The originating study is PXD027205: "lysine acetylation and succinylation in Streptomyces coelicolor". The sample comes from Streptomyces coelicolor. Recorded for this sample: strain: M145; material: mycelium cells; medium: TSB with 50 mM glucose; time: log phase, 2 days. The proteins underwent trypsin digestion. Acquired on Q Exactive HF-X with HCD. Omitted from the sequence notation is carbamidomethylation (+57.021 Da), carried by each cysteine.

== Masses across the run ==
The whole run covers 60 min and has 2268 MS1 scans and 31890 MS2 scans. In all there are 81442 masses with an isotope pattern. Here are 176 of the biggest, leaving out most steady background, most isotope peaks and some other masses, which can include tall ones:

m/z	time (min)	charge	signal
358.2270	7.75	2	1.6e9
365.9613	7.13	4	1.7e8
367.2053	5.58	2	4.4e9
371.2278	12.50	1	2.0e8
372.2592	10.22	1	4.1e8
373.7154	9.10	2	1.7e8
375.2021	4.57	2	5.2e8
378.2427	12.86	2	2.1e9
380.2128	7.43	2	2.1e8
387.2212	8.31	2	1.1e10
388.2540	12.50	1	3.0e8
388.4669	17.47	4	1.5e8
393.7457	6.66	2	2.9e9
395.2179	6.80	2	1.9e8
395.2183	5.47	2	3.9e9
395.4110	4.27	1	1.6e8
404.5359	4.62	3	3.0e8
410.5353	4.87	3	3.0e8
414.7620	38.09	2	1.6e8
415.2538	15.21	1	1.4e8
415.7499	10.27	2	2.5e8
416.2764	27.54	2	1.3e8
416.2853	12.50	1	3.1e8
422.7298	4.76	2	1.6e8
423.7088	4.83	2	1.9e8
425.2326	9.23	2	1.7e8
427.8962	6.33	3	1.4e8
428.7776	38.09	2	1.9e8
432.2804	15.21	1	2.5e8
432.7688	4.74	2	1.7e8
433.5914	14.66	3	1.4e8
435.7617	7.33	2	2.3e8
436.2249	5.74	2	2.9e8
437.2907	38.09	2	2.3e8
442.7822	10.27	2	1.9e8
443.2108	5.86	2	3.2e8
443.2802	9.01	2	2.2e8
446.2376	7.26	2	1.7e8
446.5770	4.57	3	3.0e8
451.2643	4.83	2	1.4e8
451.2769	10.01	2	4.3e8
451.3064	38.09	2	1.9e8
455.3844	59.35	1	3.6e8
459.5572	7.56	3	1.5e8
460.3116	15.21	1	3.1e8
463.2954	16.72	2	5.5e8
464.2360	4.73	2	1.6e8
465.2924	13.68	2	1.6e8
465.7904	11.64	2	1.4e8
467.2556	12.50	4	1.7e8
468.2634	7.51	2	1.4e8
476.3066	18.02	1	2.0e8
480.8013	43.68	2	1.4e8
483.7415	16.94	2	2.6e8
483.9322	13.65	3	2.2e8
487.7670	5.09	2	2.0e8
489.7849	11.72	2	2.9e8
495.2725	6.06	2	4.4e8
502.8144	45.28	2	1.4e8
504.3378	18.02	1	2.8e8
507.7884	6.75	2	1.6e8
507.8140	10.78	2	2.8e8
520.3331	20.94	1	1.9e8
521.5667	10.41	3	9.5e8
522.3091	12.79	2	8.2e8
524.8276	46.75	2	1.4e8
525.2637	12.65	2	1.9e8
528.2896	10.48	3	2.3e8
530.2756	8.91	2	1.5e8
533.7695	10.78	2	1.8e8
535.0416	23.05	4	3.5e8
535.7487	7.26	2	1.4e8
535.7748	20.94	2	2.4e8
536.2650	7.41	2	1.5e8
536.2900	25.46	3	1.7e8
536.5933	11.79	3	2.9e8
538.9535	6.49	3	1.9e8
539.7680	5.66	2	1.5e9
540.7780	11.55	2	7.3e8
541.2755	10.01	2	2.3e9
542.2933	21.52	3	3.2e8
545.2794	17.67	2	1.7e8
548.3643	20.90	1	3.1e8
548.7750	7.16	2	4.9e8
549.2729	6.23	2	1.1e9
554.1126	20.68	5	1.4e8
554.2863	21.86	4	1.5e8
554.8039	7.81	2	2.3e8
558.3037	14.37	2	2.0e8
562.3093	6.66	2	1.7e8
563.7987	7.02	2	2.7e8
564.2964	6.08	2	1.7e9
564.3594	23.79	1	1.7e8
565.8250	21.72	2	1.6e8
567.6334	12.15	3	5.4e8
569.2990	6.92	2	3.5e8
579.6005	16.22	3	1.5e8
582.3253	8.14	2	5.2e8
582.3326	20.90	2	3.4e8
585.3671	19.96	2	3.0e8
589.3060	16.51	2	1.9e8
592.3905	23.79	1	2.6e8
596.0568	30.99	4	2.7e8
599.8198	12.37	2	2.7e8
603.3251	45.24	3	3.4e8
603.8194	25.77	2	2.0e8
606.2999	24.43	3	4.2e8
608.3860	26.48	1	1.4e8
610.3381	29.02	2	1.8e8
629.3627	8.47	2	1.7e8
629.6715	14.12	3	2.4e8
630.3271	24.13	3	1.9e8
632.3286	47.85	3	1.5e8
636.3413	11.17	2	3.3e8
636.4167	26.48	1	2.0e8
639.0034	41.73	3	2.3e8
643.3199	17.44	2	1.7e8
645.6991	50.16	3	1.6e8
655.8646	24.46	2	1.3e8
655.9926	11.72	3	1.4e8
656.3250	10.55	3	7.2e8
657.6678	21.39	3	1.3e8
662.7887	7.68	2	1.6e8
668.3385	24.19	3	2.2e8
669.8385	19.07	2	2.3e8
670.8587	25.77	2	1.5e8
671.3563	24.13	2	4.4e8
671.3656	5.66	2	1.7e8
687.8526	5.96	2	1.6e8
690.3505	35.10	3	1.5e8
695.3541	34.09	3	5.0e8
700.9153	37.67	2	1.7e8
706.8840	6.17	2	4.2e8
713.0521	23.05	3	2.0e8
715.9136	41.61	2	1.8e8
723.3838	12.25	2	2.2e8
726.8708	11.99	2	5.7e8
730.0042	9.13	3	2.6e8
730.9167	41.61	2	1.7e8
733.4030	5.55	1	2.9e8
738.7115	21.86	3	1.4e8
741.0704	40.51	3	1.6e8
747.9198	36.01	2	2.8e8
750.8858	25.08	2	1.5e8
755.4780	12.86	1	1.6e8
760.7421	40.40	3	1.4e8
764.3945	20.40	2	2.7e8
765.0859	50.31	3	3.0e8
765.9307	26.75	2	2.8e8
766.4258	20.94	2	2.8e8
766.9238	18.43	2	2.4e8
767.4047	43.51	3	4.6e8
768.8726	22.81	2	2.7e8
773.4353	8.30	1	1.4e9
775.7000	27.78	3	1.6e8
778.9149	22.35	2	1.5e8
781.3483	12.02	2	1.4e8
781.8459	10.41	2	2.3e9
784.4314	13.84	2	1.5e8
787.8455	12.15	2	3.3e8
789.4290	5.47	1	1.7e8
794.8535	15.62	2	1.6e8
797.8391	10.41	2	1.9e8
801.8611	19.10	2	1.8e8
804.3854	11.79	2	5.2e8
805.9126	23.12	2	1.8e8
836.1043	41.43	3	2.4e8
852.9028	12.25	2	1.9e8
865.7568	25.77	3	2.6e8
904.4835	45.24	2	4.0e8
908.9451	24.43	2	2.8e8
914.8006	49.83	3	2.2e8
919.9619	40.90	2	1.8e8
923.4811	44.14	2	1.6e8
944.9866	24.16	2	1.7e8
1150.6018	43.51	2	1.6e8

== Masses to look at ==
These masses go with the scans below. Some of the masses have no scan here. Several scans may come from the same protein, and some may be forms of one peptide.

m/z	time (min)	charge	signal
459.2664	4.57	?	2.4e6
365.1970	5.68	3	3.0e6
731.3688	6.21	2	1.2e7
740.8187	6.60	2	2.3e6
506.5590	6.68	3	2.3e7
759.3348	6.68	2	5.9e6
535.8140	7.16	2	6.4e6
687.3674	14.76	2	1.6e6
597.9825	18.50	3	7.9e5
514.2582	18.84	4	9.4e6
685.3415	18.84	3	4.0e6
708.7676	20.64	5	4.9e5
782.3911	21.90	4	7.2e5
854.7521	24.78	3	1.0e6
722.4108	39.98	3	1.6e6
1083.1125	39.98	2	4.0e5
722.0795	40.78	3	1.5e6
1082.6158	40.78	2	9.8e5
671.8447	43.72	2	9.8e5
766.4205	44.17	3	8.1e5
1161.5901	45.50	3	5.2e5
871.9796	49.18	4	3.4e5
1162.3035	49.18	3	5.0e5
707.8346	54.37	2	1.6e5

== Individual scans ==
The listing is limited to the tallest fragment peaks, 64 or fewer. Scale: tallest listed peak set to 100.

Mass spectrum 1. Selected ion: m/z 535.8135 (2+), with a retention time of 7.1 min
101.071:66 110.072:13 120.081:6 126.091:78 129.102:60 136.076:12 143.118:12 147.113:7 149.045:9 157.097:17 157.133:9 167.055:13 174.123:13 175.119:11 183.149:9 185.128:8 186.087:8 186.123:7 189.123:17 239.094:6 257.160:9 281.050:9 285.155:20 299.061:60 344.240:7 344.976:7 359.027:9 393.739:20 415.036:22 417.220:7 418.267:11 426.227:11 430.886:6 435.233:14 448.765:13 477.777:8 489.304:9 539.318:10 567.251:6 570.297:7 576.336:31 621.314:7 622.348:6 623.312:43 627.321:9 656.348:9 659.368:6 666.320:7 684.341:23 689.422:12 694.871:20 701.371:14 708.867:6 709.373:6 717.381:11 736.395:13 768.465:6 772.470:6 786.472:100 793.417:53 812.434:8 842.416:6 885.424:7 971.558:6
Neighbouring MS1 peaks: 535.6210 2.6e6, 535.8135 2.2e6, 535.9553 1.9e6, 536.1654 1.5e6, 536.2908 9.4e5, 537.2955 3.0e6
Peptide: VGQPLSAK[Acetyl]TK (confidence 98%)
Assigned peaks:
786.472 y7
126.091 K(ac)-NH3 immonium
101.071 Q immonium
129.102 a2
576.336 y5
285.155 b3
393.739 y7 2+
157.097 b2
448.765 y8-H2O 2+
689.422 y6
143.118 K(ac) immonium
418.267 y3
539.318 internal PLSAK[Acetyl]
489.304 y4
257.160 a3
147.113 y1
768.465 y7-H2O
971.558 y9

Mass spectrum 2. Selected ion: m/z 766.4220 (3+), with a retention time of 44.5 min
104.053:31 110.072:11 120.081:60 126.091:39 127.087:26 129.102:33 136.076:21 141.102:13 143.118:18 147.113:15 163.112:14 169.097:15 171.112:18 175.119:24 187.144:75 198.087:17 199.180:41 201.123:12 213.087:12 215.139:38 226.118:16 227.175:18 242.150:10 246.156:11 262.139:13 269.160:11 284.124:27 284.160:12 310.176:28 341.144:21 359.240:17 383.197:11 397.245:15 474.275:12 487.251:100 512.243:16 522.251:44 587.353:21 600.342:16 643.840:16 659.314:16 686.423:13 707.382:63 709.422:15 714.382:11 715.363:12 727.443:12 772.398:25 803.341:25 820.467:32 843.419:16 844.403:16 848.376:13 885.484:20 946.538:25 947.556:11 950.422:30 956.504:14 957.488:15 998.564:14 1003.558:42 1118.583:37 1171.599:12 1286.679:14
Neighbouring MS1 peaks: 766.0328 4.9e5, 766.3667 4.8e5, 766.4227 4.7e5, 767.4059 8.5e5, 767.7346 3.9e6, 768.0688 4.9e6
Peptide: TIAK[Acetyl]SLAIGNPADGPYVLDIAR (confidence 99%)
Assigned peaks:
187.144 a2
1003.558 y9
126.091 K(ac)-NH3 immonium
215.139 b2
1118.583 y10
284.124 internal PAD
946.538 y8
175.119 y1
587.353 y5
341.144 internal PADG
136.076 Y immonium
143.118 K(ac) immonium
359.240 y3
643.840 y12 2+
709.422 b7-H2O
1286.679 y12
686.423 y6
1171.599 y11-H2O
727.443 b7
246.156 y2
242.150 internal AIG

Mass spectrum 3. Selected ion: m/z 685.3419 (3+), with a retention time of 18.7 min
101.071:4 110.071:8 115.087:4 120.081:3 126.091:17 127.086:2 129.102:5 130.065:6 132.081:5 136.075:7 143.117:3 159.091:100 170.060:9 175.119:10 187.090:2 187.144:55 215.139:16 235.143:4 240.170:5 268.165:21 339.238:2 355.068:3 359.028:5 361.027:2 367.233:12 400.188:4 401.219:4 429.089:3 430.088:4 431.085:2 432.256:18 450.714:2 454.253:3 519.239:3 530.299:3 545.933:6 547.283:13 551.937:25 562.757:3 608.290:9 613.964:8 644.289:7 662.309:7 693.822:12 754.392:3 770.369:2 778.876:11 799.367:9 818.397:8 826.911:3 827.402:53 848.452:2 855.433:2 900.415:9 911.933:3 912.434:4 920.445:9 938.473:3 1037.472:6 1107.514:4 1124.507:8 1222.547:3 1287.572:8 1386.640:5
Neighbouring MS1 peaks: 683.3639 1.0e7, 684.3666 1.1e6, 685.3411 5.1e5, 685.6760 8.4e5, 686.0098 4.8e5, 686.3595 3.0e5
Peptide: TLWPK[Acetyl]VYSHTHDDGTVR (confidence 99%)
Assigned peaks:
159.091 W immonium
187.144 a2
827.402 y14 2+
551.937 y14 3+
268.165 internal PK[Acetyl]
432.256 y4
126.091 K(ac)-NH3 immonium
215.139 b2
547.283 y5
367.233 internal PK[Acetyl]V
693.822 y12 2+
778.876 y13 2+
175.119 y1
799.367 y7
900.415 y8
920.445 y15 2+
1287.572 y11
818.397 y14-H2O 2+
110.071 H immonium
613.964 y15 3+
1124.507 y10
662.309 y6
644.289 y11 2+
136.075 Y immonium
1037.472 y9
240.170 internal PK[Acetyl]-CO
1386.640 y12
400.188 y7 2+
912.434 y15-NH3 2+ 13C
401.219 b3
143.117 K(ac) immonium
530.299 internal PK[Acetyl]VY
911.933 y15-NH3 2+
519.239 y9 2+
562.757 y10 2+
754.392 internal PK[Acetyl]VYSH
770.369 y13-NH3 2+
450.714 y8 2+

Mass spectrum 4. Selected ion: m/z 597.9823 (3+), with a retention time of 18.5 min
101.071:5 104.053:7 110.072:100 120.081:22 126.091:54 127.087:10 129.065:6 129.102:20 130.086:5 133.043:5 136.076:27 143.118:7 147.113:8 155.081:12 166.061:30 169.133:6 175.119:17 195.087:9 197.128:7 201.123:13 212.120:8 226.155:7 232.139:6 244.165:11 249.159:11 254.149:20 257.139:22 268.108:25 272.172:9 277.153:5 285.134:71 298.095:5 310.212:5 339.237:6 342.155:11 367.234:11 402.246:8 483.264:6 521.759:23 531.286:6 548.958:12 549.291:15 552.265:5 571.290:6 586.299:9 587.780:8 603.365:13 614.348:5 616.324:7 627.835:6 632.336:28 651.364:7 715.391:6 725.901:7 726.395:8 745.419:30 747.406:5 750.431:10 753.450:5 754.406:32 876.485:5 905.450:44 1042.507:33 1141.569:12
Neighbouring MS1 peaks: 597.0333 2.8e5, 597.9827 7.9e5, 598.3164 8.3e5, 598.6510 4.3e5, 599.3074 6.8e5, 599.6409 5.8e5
Peptide: FHGPVLVHCLTEK[Acetyl]GR (confidence 99%)
Assigned peaks:
110.072 H immonium
285.134 b2
126.091 K(ac)-NH3 immonium
905.450 y7
1042.507 y8
754.406 y13 2+
745.419 y6
632.336 y5
521.759 y8 2+
257.139 a2
120.081 F immonium
254.149 internal GPV
175.119 y1
549.291 y14 3+ 13C
1141.569 y9
155.081 internal GP
548.958 y14 3+
342.155 b3
367.234 internal GPVL
750.431 b7
127.087 internal GP-CO
195.087 internal HG
402.246 y3
725.901 y12 2+
197.128 internal PV
651.364 b6
143.118 K(ac) immonium
627.835 y10 2+
531.286 y4
571.290 y9 2+
232.139 y2
169.133 internal PV-CO
298.095 internal HC
310.212 internal PVL
133.043 C(cam) immonium

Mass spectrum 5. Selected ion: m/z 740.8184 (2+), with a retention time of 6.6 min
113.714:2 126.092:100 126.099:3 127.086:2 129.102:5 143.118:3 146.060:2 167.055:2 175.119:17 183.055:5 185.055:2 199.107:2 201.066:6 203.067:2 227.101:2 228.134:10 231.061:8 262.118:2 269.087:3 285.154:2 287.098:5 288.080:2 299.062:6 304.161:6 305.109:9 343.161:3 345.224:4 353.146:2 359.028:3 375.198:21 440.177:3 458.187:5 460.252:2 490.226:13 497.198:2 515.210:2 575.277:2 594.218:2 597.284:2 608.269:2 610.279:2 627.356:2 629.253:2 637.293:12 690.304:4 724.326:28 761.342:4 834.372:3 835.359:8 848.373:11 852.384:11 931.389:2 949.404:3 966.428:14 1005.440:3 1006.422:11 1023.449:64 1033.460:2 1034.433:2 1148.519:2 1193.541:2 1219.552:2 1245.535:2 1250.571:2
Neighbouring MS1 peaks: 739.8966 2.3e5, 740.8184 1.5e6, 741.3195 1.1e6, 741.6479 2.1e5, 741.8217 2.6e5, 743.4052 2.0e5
Peptide: DDGK[Acetyl]GNQSFDAER (confidence 99%)
Assigned peaks:
126.092 K(ac)-NH3 immonium
1023.449 y9
724.326 y6
375.198 y3
175.119 y1
966.428 y8
490.226 y4
637.293 y5
1006.422 y9-NH3
852.384 y7
228.134 internal GK[Acetyl]
231.061 b2
835.359 y7-NH3
304.161 y2
458.187 b4
343.161 internal DGK[Acetyl]
834.372 y7-H2O
143.118 K(ac) immonium
949.404 y8-NH3
440.177 b4-H2O
1005.440 y9-H2O
497.198 b5-H2O
285.154 internal GK[Acetyl]G
288.080 b3
203.067 a2
597.284 y10 2+
515.210 b5
1250.571 y11
629.253 b6

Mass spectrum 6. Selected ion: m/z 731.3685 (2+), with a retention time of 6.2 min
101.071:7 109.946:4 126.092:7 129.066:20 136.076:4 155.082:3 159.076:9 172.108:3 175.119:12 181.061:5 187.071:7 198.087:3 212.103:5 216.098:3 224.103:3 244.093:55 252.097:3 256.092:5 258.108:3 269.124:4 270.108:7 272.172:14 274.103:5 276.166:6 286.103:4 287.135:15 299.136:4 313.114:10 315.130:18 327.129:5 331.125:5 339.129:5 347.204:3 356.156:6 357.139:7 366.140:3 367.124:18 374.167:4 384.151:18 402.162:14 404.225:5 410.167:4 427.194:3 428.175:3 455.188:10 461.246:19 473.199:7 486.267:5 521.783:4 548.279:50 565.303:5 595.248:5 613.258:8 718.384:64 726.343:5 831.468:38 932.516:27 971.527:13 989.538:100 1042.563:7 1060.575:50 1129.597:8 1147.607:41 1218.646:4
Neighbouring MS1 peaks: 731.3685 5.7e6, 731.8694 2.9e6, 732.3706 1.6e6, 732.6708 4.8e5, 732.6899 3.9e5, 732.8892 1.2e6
Peptide: GADASAGTIK[Acetyl]SGGATR (confidence 99%)
Assigned peaks:
989.538 y10
718.384 y7
244.093 b3
548.279 y6
1060.575 y11
1147.607 y12
831.468 y8
932.516 y9
129.066 b2
461.246 y5
384.151 b5-H2O
315.130 b4
287.135 a4
402.162 b5
971.527 y10-H2O
175.119 y1
455.188 b6-H2O
159.076 internal AS
613.258 b8-H2O
1129.597 y12-H2O
187.071 internal AD
126.092 K(ac)-NH3 immonium
101.071 a2
1042.563 y11-H2O
473.199 b6
276.166 y2
256.092 internal DAS-H2O
274.103 internal DAS
486.267 y10-H2O 2+
404.225 y4
726.343 b9-H2O
565.303 y12-H2O 2+
1218.646 y13
521.783 y11-H2O 2+
374.167 a5
216.098 a3
347.204 y3
258.108 internal ADA

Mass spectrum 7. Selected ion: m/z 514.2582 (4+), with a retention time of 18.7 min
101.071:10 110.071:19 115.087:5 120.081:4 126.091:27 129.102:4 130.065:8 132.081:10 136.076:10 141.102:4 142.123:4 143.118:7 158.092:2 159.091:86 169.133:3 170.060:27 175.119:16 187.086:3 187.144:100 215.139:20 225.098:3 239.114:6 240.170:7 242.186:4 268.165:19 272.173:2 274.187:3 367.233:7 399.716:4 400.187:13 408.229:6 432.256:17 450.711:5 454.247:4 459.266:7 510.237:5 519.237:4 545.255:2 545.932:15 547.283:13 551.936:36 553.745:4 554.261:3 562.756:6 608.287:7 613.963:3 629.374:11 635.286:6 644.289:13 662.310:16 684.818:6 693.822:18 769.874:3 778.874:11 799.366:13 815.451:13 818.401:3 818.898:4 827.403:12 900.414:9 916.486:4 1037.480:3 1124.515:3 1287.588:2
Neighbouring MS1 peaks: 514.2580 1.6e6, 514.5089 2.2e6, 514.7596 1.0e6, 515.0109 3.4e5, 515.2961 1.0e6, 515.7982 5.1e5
The same neutral mass as scan 3, in a different charge state and at about the same time. Recurring here: scan 3's y10, y10 2+, y11 2+, y12 2+, y13 2+, y14 2+, y14 3+ and y15 3+.
Peptide: TLWPK[Acetyl]VYSHTHDDGTVR (confidence 99%)
Assigned peaks:
187.144 a2
159.091 W immonium
551.936 y14 3+
126.091 K(ac)-NH3 immonium
215.139 b2
110.071 H immonium
268.165 internal PK[Acetyl]
693.822 y12 2+
432.256 y4
175.119 y1
662.310 y6
799.366 y7
644.289 y11 2+
547.283 y5
400.187 y7 2+
827.403 y14 2+
778.874 y13 2+
136.076 Y immonium
900.414 y8
240.170 internal PK[Acetyl]-CO
143.118 K(ac) immonium
367.233 internal PK[Acetyl]V
562.756 y10 2+
684.818 y12-H2O 2+
635.286 y11-H2O 2+
239.114 internal HT
450.711 y8 2+
510.237 y9-H2O 2+
519.237 y9 2+
818.898 y14-H2O 2+ 13C
553.745 y10-H2O 2+
454.247 internal WPK[Acetyl]
225.098 internal SH
818.401 y14-H2O 2+
613.963 y15 3+
769.874 y13-H2O 2+
1037.480 y9
274.187 y2
1124.515 y10
158.092 y1-NH3

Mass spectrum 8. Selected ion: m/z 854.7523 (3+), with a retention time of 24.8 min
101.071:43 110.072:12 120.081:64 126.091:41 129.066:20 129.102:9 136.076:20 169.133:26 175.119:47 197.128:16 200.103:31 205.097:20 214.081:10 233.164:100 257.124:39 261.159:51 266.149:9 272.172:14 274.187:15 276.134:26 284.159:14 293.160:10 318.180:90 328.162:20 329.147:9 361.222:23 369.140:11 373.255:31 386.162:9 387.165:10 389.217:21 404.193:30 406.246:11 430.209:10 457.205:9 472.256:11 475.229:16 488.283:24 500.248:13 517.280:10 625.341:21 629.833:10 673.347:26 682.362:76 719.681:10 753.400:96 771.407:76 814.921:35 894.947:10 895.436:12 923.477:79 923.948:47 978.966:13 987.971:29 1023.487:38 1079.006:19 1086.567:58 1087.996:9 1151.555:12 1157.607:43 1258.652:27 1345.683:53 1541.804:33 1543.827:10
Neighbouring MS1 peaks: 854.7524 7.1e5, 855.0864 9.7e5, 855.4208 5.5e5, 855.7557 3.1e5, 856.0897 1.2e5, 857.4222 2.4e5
Peptide: IFGAQAEGCSPVSTAYK[Acetyl]AGHDVVR (confidence 99%)
Assigned peaks:
233.164 a2
753.400 y7
318.180 b3
771.407 y14 2+
682.362 y6
120.081 F immonium
1086.567 y9
1345.683 y12
261.159 b2
175.119 y1
1157.607 y10
101.071 Q immonium
126.091 K(ac)-NH3 immonium
257.124 internal GAQ
1023.487 y19 2+
814.921 y15 2+
1541.804 y14
200.103 internal AQ
373.255 y3
404.193 internal FGAQ
987.971 y18 2+
1258.652 y11
276.134 internal FGA
673.347 y12 2+
169.133 internal PV-CO
488.283 y4
361.222 a4
389.217 b4
625.341 y5
129.066 internal GA
328.162 internal GAQA
205.097 internal FG
136.076 Y immonium
1079.006 y20-NH3 2+
197.128 internal PV
274.187 y2
284.159 internal SPV
978.966 y18-H2O 2+
500.248 b5-NH3
110.072 H immonium
1151.555 y22 2+
517.280 b5
629.833 y11 2+
329.147 internal QAE
266.149 internal SPV-H2O

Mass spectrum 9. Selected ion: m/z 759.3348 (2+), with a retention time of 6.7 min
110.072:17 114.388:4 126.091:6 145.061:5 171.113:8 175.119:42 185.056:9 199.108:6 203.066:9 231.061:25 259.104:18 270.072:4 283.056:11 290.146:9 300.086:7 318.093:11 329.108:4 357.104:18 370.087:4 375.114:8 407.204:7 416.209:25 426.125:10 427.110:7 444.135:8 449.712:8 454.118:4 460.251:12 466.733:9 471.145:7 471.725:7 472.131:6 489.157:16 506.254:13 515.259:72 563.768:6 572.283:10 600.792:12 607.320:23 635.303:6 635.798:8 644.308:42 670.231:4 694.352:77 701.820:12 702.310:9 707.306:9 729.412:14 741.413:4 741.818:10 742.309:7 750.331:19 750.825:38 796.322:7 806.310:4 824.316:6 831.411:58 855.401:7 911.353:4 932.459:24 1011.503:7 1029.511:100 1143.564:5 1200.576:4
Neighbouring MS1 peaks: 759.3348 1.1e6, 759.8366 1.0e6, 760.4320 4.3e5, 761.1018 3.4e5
Peptide: DDSGNPTHSFK[Acetyl]DR (confidence 99%)
Assigned peaks:
1029.511 y8
694.352 y5
515.259 y8 2+
831.411 y6
644.308 y11 2+
175.119 y1
750.825 precursor-NH3 2+
416.209 y6 2+
231.061 b2
932.459 y7
607.320 y4
750.331 precursor-H2O 2+
259.104 internal SGN
357.104 b4-H2O
110.072 H immonium
489.157 b5
506.254 y8-H2O 2+
460.251 y3
600.792 y10 2+
701.820 y12 2+
318.093 b3
572.283 y9 2+
466.733 y7 2+
203.066 a2
290.146 y2
375.114 b4
635.798 y11-NH3 2+
171.113 internal PT-CO
1011.503 y8-H2O
300.086 b3-H2O
796.322 a8
471.145 b5-H2O
407.204 y6-H2O 2+
635.303 y11-H2O 2+
126.091 K(ac)-NH3 immonium
199.108 internal PT
824.316 b8
563.768 y9-NH3 2+
472.131 b5-NH3
145.061 internal SG
1143.564 y9
1200.576 y10
670.231 b7-NH3
806.310 b8-H2O
911.353 b9

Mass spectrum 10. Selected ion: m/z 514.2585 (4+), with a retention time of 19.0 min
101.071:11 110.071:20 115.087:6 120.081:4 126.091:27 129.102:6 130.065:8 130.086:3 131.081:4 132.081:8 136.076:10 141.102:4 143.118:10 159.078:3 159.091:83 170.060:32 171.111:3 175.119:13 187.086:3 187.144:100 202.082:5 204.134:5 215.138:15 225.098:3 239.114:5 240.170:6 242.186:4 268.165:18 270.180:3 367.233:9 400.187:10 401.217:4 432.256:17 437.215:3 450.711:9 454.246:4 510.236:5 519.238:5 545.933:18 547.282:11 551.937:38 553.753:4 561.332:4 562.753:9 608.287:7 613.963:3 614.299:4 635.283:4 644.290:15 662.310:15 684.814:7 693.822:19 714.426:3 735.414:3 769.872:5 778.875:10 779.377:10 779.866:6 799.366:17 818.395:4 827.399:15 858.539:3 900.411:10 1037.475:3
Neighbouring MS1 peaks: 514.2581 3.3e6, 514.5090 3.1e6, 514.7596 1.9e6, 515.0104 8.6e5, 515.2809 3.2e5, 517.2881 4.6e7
Same neutral mass as scan 3, in a different charge state and at about the same time. The peaks in common include scan 3's y9 2+, y10 2+, y11 2+, y12 2+, y13 2+, y14 2+, y14 3+ and y15 3+.
Peptide: TLWPK[Acetyl]VYSHTHDDGTVR (confidence 99%)
Assigned peaks:
187.144 a2
159.091 W immonium
551.937 y14 3+
126.091 K(ac)-NH3 immonium
110.071 H immonium
693.822 y12 2+
268.165 internal PK[Acetyl]
432.256 y4
799.366 y7
662.310 y6
215.138 b2
827.399 y14 2+
644.290 y11 2+
175.119 y1
547.282 y5
136.076 Y immonium
400.187 y7 2+
779.377 y13 2+ 13C
900.411 y8
778.875 y13 2+
143.118 K(ac) immonium
562.753 y10 2+
367.233 internal PK[Acetyl]V
450.711 y8 2+
684.814 y12-H2O 2+
240.170 internal PK[Acetyl]-CO
519.238 y9 2+
510.236 y9-H2O 2+
239.114 internal HT
769.872 y13-H2O 2+
242.186 internal K[Acetyl]V-CO
614.299 y15 3+ 13C
635.283 y11-H2O 2+
818.395 y14-H2O 2+
553.753 y10-H2O 2+
454.246 internal WPK[Acetyl]
401.217 b3
225.098 internal SH
613.963 y15 3+
270.180 internal K[Acetyl]V
1037.475 y9

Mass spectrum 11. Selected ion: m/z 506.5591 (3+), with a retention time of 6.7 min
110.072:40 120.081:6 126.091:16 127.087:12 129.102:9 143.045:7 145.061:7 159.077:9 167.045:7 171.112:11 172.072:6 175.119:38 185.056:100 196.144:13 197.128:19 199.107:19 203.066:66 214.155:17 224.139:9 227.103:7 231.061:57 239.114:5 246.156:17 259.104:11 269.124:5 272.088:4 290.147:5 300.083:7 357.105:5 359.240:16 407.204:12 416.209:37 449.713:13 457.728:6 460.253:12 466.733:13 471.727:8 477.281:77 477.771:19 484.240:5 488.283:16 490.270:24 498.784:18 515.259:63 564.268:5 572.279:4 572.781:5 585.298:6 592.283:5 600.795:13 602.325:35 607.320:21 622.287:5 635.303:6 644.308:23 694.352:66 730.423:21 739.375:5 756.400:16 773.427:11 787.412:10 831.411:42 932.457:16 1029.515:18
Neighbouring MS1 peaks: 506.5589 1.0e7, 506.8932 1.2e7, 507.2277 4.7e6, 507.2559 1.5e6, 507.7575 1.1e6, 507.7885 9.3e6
Same neutral mass as scan 9, in a different charge state and at about the same time. Recurring here: that scan's y6 2+, y7, y7 2+, y8, y8 2+, y9 2+, y10 2+ and y11 2+.
Peptide: DDSGNPTHSFK[Acetyl]DR (confidence 99%)
Assigned peaks:
203.066 a2
694.352 y5
515.259 y8 2+
231.061 b2
831.411 y6
110.072 H immonium
175.119 y1
416.209 y6 2+
644.308 y11 2+
607.320 y4
199.107 internal PT
1029.515 y8
126.091 K(ac)-NH3 immonium
932.457 y7
600.795 y10 2+
466.733 y7 2+
460.253 y3
407.204 y6-H2O 2+
171.112 internal PT-CO
259.104 internal SGN
300.083 b3-H2O
145.061 internal SG
457.728 y7-H2O 2+
635.303 y11-H2O 2+
172.072 internal GN
120.081 F immonium
572.781 y9 2+ 13C
592.283 y10-NH3 2+
239.114 internal TH
357.105 b4-H2O
290.147 y2
269.124 internal GNP
572.279 y9 2+

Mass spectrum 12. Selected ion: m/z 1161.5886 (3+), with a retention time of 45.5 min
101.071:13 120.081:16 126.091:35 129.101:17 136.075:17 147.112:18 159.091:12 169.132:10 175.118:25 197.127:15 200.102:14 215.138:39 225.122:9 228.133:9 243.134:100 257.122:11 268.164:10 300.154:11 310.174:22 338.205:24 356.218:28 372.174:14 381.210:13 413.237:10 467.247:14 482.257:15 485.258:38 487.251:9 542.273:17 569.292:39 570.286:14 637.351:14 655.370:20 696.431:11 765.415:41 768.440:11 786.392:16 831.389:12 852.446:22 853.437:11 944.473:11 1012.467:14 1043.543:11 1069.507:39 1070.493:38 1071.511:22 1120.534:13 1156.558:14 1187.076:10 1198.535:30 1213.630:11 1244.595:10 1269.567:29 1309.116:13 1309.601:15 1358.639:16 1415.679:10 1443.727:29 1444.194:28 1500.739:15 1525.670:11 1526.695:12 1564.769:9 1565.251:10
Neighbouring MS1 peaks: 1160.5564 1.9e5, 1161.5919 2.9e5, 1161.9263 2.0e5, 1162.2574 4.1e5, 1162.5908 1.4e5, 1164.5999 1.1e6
Peptide: ELIELGLVEDRPYK[Acetyl]IFGAQAEGCSPVSTAYK (confidence 99%)
Assigned peaks:
243.134 b2
765.415 y7
1069.507 y10
215.138 a2
569.292 y5
485.258 b4
126.091 K(ac)-NH3 immonium
1198.535 y11
1269.567 y12
356.218 b3
338.205 b3-H2O
310.174 y2
852.446 y8
655.370 b6
147.112 y1
136.075 Y immonium
129.101 y1-H2O
120.081 F immonium
197.127 internal PV
482.257 y4
200.102 internal AQ
1012.467 y9
637.351 b6-H2O
467.247 b4-H2O
381.210 y3
101.071 Q immonium
1525.670 y15
768.440 b7
300.154 internal ELG
257.122 internal GAQ
169.132 internal PV-CO
413.237 internal IELG
225.122 b2-H2O

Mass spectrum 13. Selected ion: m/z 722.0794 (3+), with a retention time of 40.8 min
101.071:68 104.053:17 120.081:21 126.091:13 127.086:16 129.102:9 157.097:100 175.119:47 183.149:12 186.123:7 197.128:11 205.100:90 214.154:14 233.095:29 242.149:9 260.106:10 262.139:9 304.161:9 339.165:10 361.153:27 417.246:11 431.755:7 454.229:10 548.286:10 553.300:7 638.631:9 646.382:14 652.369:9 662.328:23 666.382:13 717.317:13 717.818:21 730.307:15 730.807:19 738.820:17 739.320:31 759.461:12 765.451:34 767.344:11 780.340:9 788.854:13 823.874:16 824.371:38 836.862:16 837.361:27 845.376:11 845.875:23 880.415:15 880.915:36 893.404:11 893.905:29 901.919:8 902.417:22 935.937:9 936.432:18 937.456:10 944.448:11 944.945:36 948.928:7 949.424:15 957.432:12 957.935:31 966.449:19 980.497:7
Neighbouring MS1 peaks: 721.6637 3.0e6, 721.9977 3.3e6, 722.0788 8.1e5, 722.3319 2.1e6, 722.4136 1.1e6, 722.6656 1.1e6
Peptide: LPDQIVVPIASGSQLTKIDK[Acetyl] (confidence 75%); else LPDQIVVPIASGSQLTK[Acetyl]IDK (confidence 15%)
Same sequence; the site is what is uncertain.
Assigned peaks (best match):
101.071 Q immonium
765.451 b7
646.382 y5
666.382 b6
126.091 K(ac)-NH3 immonium
759.461 y6
183.149 a2
454.229 b4

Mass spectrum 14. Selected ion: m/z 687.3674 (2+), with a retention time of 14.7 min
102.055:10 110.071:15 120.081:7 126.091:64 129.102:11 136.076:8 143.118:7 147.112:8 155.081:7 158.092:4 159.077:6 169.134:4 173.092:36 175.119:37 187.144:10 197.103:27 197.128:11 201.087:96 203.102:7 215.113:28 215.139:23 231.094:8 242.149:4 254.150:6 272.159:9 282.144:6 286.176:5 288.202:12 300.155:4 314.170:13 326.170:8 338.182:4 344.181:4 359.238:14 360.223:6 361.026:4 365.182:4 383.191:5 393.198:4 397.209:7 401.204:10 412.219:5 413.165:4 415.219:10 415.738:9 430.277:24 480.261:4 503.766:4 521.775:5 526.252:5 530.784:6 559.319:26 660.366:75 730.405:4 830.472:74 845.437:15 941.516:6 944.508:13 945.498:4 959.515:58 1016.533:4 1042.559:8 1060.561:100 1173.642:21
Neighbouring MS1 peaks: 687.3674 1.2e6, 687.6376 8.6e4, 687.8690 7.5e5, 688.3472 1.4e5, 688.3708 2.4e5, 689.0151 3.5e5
Peptide: AEITEK[Acetyl]TEAAIR (confidence 99%)
Assigned peaks:
1060.561 y9
201.087 b2
660.366 y6
830.472 y7
126.091 K(ac)-NH3 immonium
959.515 y8
175.119 y1
173.092 a2
559.319 y5
430.277 y4
215.139 internal IT
1173.642 y10
359.238 y3
314.170 b3
288.202 y2
197.128 internal IT-H2O
102.055 E immonium
401.204 internal TEK[Acetyl]
187.144 internal IT-CO
415.219 b4
272.159 internal K[Acetyl]T
415.738 y7 2+
1042.559 y9-H2O
326.170 internal EIT-H2O
143.118 K(ac) immonium
397.209 b4-H2O
282.144 internal EK[Acetyl]-H2O
530.784 y9 2+
254.150 internal K[Acetyl]T-H2O
521.775 y9-H2O 2+
383.191 internal TEK[Acetyl]-H2O
526.252 b5-H2O
286.176 a3
158.092 y1-NH3
300.155 internal EK[Acetyl]
344.181 internal EIT
480.261 y8 2+

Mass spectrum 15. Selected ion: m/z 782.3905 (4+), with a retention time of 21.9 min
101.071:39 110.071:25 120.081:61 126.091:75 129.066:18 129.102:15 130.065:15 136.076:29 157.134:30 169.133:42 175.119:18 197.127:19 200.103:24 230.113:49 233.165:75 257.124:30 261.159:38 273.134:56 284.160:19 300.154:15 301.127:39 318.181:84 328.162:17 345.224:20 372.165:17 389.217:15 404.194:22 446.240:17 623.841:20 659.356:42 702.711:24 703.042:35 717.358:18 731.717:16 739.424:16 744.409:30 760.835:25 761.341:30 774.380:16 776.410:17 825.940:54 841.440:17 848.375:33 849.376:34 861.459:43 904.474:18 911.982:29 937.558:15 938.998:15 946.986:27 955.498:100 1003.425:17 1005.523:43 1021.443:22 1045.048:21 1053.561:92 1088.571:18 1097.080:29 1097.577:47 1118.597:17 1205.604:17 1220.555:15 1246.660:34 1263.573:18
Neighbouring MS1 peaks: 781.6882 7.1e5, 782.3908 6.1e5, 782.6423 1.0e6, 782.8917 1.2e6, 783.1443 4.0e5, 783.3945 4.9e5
Relative to scan 8, this peptide measures about 564.30 Da heavier. Shared peaks include scan 8's b2, b3 and b4. Shifted by that mass, divided by the ion's charge: scan 8's y1 to 739.424 (y6 here), y3 to 937.558 (y8 here), y6 to 1246.660 (y11 here), y11 2+ to 911.982 (y16 2+ here), y12 2+ to 955.498 (y17 2+ here).
Peptide: IFGAQAEGCSPVSTAYK[Acetyl]AGHDVVRPQKPN (confidence 99%)
Assigned peaks:
955.498 y17 2+
1053.561 y19 2+
318.181 b3
126.091 K(ac)-NH3 immonium
233.165 a2
120.081 F immonium
825.940 y14 2+
230.113 y2
1097.577 y20 2+ 13C
861.459 y15 2+
659.356 y12 2+
169.133 internal PV-CO
101.071 Q immonium
261.159 b2
703.042 y19 3+ 13C
1246.660 y11
257.124 internal GAQ
744.409 y13 2+
911.982 y16 2+
1097.080 y20 2+
136.076 Y immonium
946.986 y17-NH3 2+
110.071 H immonium
702.711 y19 3+
200.103 internal AQ
1021.443 b10
404.194 internal FGAQ
1045.048 y19-NH3 2+
623.841 y11 2+
197.127 internal PV
284.160 internal SPV
1088.571 y20-NH3 2+
129.066 internal GA
717.358 b7
1003.425 b10-H2O
1205.604 y22 2+
328.162 internal GAQA
739.424 y6
774.380 b8
731.717 y20 3+
937.558 y8
389.217 b4

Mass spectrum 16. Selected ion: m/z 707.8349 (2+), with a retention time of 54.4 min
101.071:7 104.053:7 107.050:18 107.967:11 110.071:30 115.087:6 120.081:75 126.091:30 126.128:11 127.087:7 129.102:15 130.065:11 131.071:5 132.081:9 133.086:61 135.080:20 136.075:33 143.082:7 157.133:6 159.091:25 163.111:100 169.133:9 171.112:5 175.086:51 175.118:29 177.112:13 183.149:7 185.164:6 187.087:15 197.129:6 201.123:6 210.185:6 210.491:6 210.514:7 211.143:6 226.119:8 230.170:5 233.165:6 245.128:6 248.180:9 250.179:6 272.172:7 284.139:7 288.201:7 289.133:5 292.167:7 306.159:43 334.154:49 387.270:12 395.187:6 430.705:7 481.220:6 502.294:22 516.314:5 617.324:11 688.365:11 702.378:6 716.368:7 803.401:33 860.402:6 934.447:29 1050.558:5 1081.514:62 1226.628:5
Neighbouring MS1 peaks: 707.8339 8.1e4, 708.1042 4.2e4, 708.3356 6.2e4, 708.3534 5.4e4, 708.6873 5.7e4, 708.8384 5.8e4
Peptide: FWFMWDDLVR (confidence 99%)
Assigned peaks:
120.081 F immonium
1081.514 y8
334.154 b2
306.159 a2
803.401 y6
175.118 y1
934.447 y7
159.091 W immonium
502.294 y4
387.270 y3
617.324 y5
104.053 M immonium
481.220 b3

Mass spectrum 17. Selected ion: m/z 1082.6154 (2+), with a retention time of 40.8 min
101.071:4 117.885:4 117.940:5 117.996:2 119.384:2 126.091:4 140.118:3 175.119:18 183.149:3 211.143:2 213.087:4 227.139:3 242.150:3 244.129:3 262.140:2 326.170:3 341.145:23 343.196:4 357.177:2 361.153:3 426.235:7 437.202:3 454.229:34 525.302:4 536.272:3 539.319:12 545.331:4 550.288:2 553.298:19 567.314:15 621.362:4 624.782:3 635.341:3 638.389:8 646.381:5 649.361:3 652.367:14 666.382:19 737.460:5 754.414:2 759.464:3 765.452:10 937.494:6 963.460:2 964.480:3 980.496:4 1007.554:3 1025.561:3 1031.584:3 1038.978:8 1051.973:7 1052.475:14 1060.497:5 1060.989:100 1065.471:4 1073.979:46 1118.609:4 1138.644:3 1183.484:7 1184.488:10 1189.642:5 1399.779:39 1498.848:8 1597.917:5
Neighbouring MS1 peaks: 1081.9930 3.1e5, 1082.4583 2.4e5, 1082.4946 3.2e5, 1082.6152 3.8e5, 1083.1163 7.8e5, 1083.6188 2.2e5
Peptide: LPDQIVVPIASGSQLTK[Acetyl]IDK (confidence 95%)
Assigned peaks:
1399.779 y13
454.229 b4
341.145 internal PDQ
666.382 b6
553.298 internal PDQIV
567.314 b5
652.367 internal PDQIVV
539.319 a5
765.452 b7
638.389 a6
1498.848 y14
426.235 a4
646.381 y5
1189.642 y11
1597.917 y15
737.460 a7
126.091 K(ac)-NH3 immonium
1118.609 y10
101.071 Q immonium
545.331 y4
343.196 internal QLT
183.149 a2
244.129 y2-H2O
326.170 b3
649.361 b6-NH3
759.464 y6
1031.584 y9
437.202 b4-NH3
211.143 b2
550.288 b5-NH3
262.140 y2
357.177 internal DQI

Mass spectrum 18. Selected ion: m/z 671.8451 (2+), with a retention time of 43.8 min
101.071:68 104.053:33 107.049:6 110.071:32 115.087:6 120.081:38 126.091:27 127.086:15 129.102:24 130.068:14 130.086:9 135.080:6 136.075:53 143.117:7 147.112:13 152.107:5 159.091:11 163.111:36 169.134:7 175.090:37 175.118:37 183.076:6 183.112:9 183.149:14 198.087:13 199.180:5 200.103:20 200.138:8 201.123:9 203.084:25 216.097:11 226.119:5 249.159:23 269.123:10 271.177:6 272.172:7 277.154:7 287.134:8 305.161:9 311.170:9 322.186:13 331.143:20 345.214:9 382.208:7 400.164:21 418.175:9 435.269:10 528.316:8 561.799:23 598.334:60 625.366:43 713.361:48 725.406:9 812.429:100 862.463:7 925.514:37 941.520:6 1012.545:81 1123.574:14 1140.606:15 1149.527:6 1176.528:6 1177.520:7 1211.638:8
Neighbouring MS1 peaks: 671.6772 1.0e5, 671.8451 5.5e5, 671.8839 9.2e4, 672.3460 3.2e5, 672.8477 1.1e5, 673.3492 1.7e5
Peptide: MAQSIVDYIFR (confidence 99%)
Assigned peaks:
812.429 y6
1012.545 y8
101.071 Q immonium
598.334 y4
136.075 Y immonium
713.361 y5
120.081 F immonium
175.118 y1
175.090 a2
925.514 y7
104.053 M immonium
203.084 b2
249.159 internal YI-CO
561.799 y9-H2O 2+
400.164 b4-H2O
200.103 internal AQ
331.143 b3
1140.606 y9
1123.574 y9-NH3
198.087 internal QS-H2O
322.186 y2
216.097 internal QS
269.123 internal AQS-H2O
435.269 y3
201.123 internal SI
418.175 b4
183.112 internal SI-H2O
305.161 y2-NH3
1211.638 y10
287.134 internal AQS
277.154 internal YI

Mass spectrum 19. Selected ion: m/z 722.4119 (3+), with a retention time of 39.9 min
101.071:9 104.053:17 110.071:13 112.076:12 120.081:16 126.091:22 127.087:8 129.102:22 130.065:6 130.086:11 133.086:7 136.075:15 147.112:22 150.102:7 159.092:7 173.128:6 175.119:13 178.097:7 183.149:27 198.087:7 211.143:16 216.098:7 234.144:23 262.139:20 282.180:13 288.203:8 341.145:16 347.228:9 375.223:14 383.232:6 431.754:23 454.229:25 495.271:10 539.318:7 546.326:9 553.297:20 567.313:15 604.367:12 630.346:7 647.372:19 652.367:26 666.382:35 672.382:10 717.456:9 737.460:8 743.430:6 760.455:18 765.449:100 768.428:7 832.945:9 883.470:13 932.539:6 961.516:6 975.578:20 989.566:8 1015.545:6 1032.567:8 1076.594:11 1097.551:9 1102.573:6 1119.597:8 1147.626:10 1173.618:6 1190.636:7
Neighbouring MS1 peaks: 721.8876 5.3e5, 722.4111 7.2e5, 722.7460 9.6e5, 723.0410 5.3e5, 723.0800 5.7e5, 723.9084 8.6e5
Relative to scan 17, this peptide measures about 1.00 Da heavier. Shared peaks include scan 17's b2, b4, b5, b6, b7 and y2. Shifted by that mass: scan 17's y4 to 546.326, y5 to 647.372, y6 to 760.455, y9 to 1032.567, y10 to 1119.597.
Peptide: LPDQIVVPIASGSQLTK[Carbamyl]IDK (confidence 90%)
Assigned peaks:
765.449 b7
666.382 b6
183.149 a2
652.367 y12 2+
454.229 b4
147.112 y1
129.102 y1-H2O
262.139 y2
553.297 internal PDQIV
975.578 b9
647.372 y5
760.455 y6
341.145 internal PDQ
211.143 b2
567.313 b5
375.223 y3
282.180 internal PIA
130.086 y1-NH3
101.071 Q immonium
546.326 y4
1032.567 y9
1119.597 y10
216.098 internal SQ
1190.636 y11
539.318 a5
630.346 y5-NH3
198.087 internal SQ-H2O
1015.545 y9-NH3
1102.573 y10-NH3
1173.618 y11-NH3
743.430 y6-NH3

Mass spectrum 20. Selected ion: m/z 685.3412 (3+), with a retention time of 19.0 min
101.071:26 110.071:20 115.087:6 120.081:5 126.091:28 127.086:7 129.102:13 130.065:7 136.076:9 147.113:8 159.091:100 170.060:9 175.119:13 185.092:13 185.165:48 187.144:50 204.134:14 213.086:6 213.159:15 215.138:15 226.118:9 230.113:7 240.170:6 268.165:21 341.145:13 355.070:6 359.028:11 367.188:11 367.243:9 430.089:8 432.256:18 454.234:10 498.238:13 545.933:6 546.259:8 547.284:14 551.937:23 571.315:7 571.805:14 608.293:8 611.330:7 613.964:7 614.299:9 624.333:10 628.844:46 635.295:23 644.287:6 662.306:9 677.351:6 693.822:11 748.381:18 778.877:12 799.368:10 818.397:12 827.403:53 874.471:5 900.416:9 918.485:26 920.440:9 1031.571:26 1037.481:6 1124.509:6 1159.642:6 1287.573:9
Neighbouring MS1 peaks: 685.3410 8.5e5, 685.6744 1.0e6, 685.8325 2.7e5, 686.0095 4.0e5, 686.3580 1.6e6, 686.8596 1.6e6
The same neutral mass as scan 7, at another charge and at about the same time. The peaks in common include scan 7's y9, y10, y11 2+, y12 2+, y13 2+, y14 2+, y14 3+ and y15 3+.
Peptide: TLWPK[Acetyl]VYSHTHDDGTVR (confidence 99%)
Assigned peaks:
159.091 W immonium
827.403 y14 2+
187.144 a2
126.091 K(ac)-NH3 immonium
551.937 y14 3+
268.165 internal PK[Acetyl]
110.071 H immonium
432.256 y4
215.138 b2
547.284 y5
175.119 y1
778.877 y13 2+
818.397 y14-H2O 2+
693.822 y12 2+
799.368 y7
900.416 y8
920.440 y15 2+
662.306 y6
136.076 Y immonium
1287.573 y11
614.299 y15 3+ 13C
613.964 y15 3+
1124.509 y10
644.287 y11 2+
240.170 internal PK[Acetyl]-CO
1037.481 y9

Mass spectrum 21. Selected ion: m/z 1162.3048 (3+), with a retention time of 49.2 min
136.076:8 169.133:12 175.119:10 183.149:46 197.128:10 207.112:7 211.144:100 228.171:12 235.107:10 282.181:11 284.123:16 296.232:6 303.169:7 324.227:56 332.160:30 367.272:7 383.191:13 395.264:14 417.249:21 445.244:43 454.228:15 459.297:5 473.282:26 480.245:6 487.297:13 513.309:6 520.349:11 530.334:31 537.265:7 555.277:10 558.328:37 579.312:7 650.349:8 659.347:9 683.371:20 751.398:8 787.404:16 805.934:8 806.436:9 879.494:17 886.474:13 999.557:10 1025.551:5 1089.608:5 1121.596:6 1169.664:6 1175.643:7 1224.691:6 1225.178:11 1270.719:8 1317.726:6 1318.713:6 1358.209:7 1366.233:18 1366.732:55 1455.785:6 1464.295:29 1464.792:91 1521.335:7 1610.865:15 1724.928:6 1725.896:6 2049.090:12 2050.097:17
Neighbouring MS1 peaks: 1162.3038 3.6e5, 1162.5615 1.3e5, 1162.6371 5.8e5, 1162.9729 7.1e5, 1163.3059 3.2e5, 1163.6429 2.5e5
Peptide: YAPLLPVPADVATKPNINPGWTK[Acetyl]LVQADNLAR (confidence 99%)
Assigned peaks:
1464.792 y27 2+ 13C
324.227 internal PLL
1366.732 y25 2+ 13C
445.244 b4
558.328 b5
530.334 a5
332.160 b3
1464.295 y27 2+
473.282 y4
417.249 a4
1366.233 y25 2+
2050.097 y18 13C
787.404 y7
284.123 internal PAD
1610.865 y14
454.228 internal PADVA
395.264 internal APLL
886.474 y8
383.191 internal VPAD
2049.090 y18
282.181 internal APL
520.349 internal PLLPV
555.277 internal PADVAT
235.107 b2
175.119 y1
999.557 y9
659.347 y6
806.436 y14 2+ 13C
1270.719 y11
136.076 Y immonium
805.934 y14 2+
579.312 internal PVPADV
207.112 a2
480.245 internal PVPAD
1455.785 y27-NH3 2+
1169.664 y10

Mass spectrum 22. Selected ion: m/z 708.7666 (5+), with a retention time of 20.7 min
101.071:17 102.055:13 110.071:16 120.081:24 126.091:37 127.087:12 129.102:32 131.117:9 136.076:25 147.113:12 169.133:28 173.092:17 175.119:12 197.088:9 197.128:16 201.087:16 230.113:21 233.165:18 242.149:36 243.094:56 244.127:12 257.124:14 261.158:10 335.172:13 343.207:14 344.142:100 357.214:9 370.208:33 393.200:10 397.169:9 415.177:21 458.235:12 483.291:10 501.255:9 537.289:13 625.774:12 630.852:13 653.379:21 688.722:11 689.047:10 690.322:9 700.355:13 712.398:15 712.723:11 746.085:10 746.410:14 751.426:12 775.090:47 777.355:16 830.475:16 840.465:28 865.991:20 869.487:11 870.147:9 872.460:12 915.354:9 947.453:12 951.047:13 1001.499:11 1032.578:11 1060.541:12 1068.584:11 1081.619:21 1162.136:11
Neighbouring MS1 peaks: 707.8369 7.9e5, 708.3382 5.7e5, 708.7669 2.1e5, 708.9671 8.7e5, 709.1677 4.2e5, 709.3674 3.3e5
Relative to scan 15, the neutral mass is about 413.26 Da heavier. Shared peaks include that scan's b2. Shifted by that mass, divided by the ion's charge: scan 15's y11 2+ to 830.475 (y15 2+ here), y12 2+ to 865.991 (y16 2+ here), y13 2+ to 951.047 (y17 2+ here), y14 2+ to 1032.578 (y18 2+ here), y17 2+ to 1162.136 (y21 2+ here).
Peptide: IFGAQAEGCSPVSTAYK[Acetyl]AGHDVVRPQKPNTIAK (confidence 90%)
Assigned peaks:
775.090 y21 3+
126.091 K(ac)-NH3 immonium
129.102 y1-H2O
840.465 y23 3+
136.076 Y immonium
120.081 F immonium
865.991 y16 2+
233.165 a2
101.071 Q immonium
830.475 y15 2+
110.071 H immonium
712.398 y19 3+
257.124 internal GAQ
951.047 y17 2+
102.055 E immonium
147.113 y1
1032.578 y18 2+
1162.136 y21 2+
869.487 y24 3+
688.722 y18 3+
261.158 b2
746.085 y20 3+

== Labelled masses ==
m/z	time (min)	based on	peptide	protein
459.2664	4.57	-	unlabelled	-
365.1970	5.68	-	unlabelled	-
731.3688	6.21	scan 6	GADASAGTIK[Acetyl]SGGATR	nrdJ
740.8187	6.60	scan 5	DDGK[Acetyl]GNQSFDAER	nrdJ
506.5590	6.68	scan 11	DDSGNPTHSFK[Acetyl]DR	Threonine synthase (Q9KXU8)
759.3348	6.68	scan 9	DDSGNPTHSFK[Acetyl]DR	Threonine synthase (Q9KXU8)
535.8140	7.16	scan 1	VGQPLSAK[Acetyl]TK	nrdJ
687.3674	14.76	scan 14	AEITEK[Acetyl]TEAAIR	nrdJ
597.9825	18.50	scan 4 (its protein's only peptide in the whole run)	FHGPVLVHCLTEK[Acetyl]GR	dxs1 (rests on one peptide)
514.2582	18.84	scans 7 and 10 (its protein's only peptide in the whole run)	TLWPK[Acetyl]VYSHTHDDGTVR	YbjN domain-containing protein (Q9X8S6) (rests on one peptide)
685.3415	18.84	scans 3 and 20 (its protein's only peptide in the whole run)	TLWPK[Acetyl]VYSHTHDDGTVR	YbjN domain-containing protein (Q9X8S6) (rests on one peptide)
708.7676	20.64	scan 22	IFGAQAEGCSPVSTAYK[Acetyl]AGHDVVRPQKPNTIAK	Threonine synthase (Q9KXU8)
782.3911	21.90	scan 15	IFGAQAEGCSPVSTAYK[Acetyl]AGHDVVRPQKPN	Threonine synthase (Q9KXU8)
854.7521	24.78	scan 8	IFGAQAEGCSPVSTAYK[Acetyl]AGHDVVR	Threonine synthase (Q9KXU8)
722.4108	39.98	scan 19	LPDQIVVPIASGSQLTK[Carbamyl]IDK	Threonine synthase (Q9KXU8)
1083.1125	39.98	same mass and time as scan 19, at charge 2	LPDQIVVPIASGSQLTK[Carbamyl]IDK	Threonine synthase (Q9KXU8)
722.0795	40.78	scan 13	LPDQIVVPIASGSQLTKIDK[Acetyl] (site uncertain)	Threonine synthase (Q9KXU8)
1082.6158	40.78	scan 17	LPDQIVVPIASGSQLTK[Acetyl]IDK	Threonine synthase (Q9KXU8)
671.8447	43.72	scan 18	MAQSIVDYIFR	nrdJ
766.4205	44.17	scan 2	TIAK[Acetyl]SLAIGNPADGPYVLDIAR	Threonine synthase (Q9KXU8)
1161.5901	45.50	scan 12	ELIELGLVEDRPYK[Acetyl]IFGAQAEGCSPVSTAYK	Threonine synthase (Q9KXU8)
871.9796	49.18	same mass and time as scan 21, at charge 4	YAPLLPVPADVATKPNINPGWTK[Acetyl]LVQADNLAR	Threonine synthase (Q9KXU8)
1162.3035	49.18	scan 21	YAPLLPVPADVATKPNINPGWTK[Acetyl]LVQADNLAR	Threonine synthase (Q9KXU8)
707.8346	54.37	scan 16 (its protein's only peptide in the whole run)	FWFMWDDLVR	cvnD5 (rests on one peptide)

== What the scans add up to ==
- Scans 1, 5, 6, 14 and 18: 5 peptides of Vitamin B12-dependent ribonucleotide reductase (nrdJ, O69981). These scans cover residues 218-233, 390-402, 703-712, 720-731 and 837-847 of its 967 residues.
- Scans 2, 8, 9, 11, 12, 13, 15, 17, 19, 21 and 22: 8 peptides of Threonine synthase (SCO4293, Q9KXU8). These scans cover residues 75-106, 118-130, 249-268 and 272-336 of its 428 residues.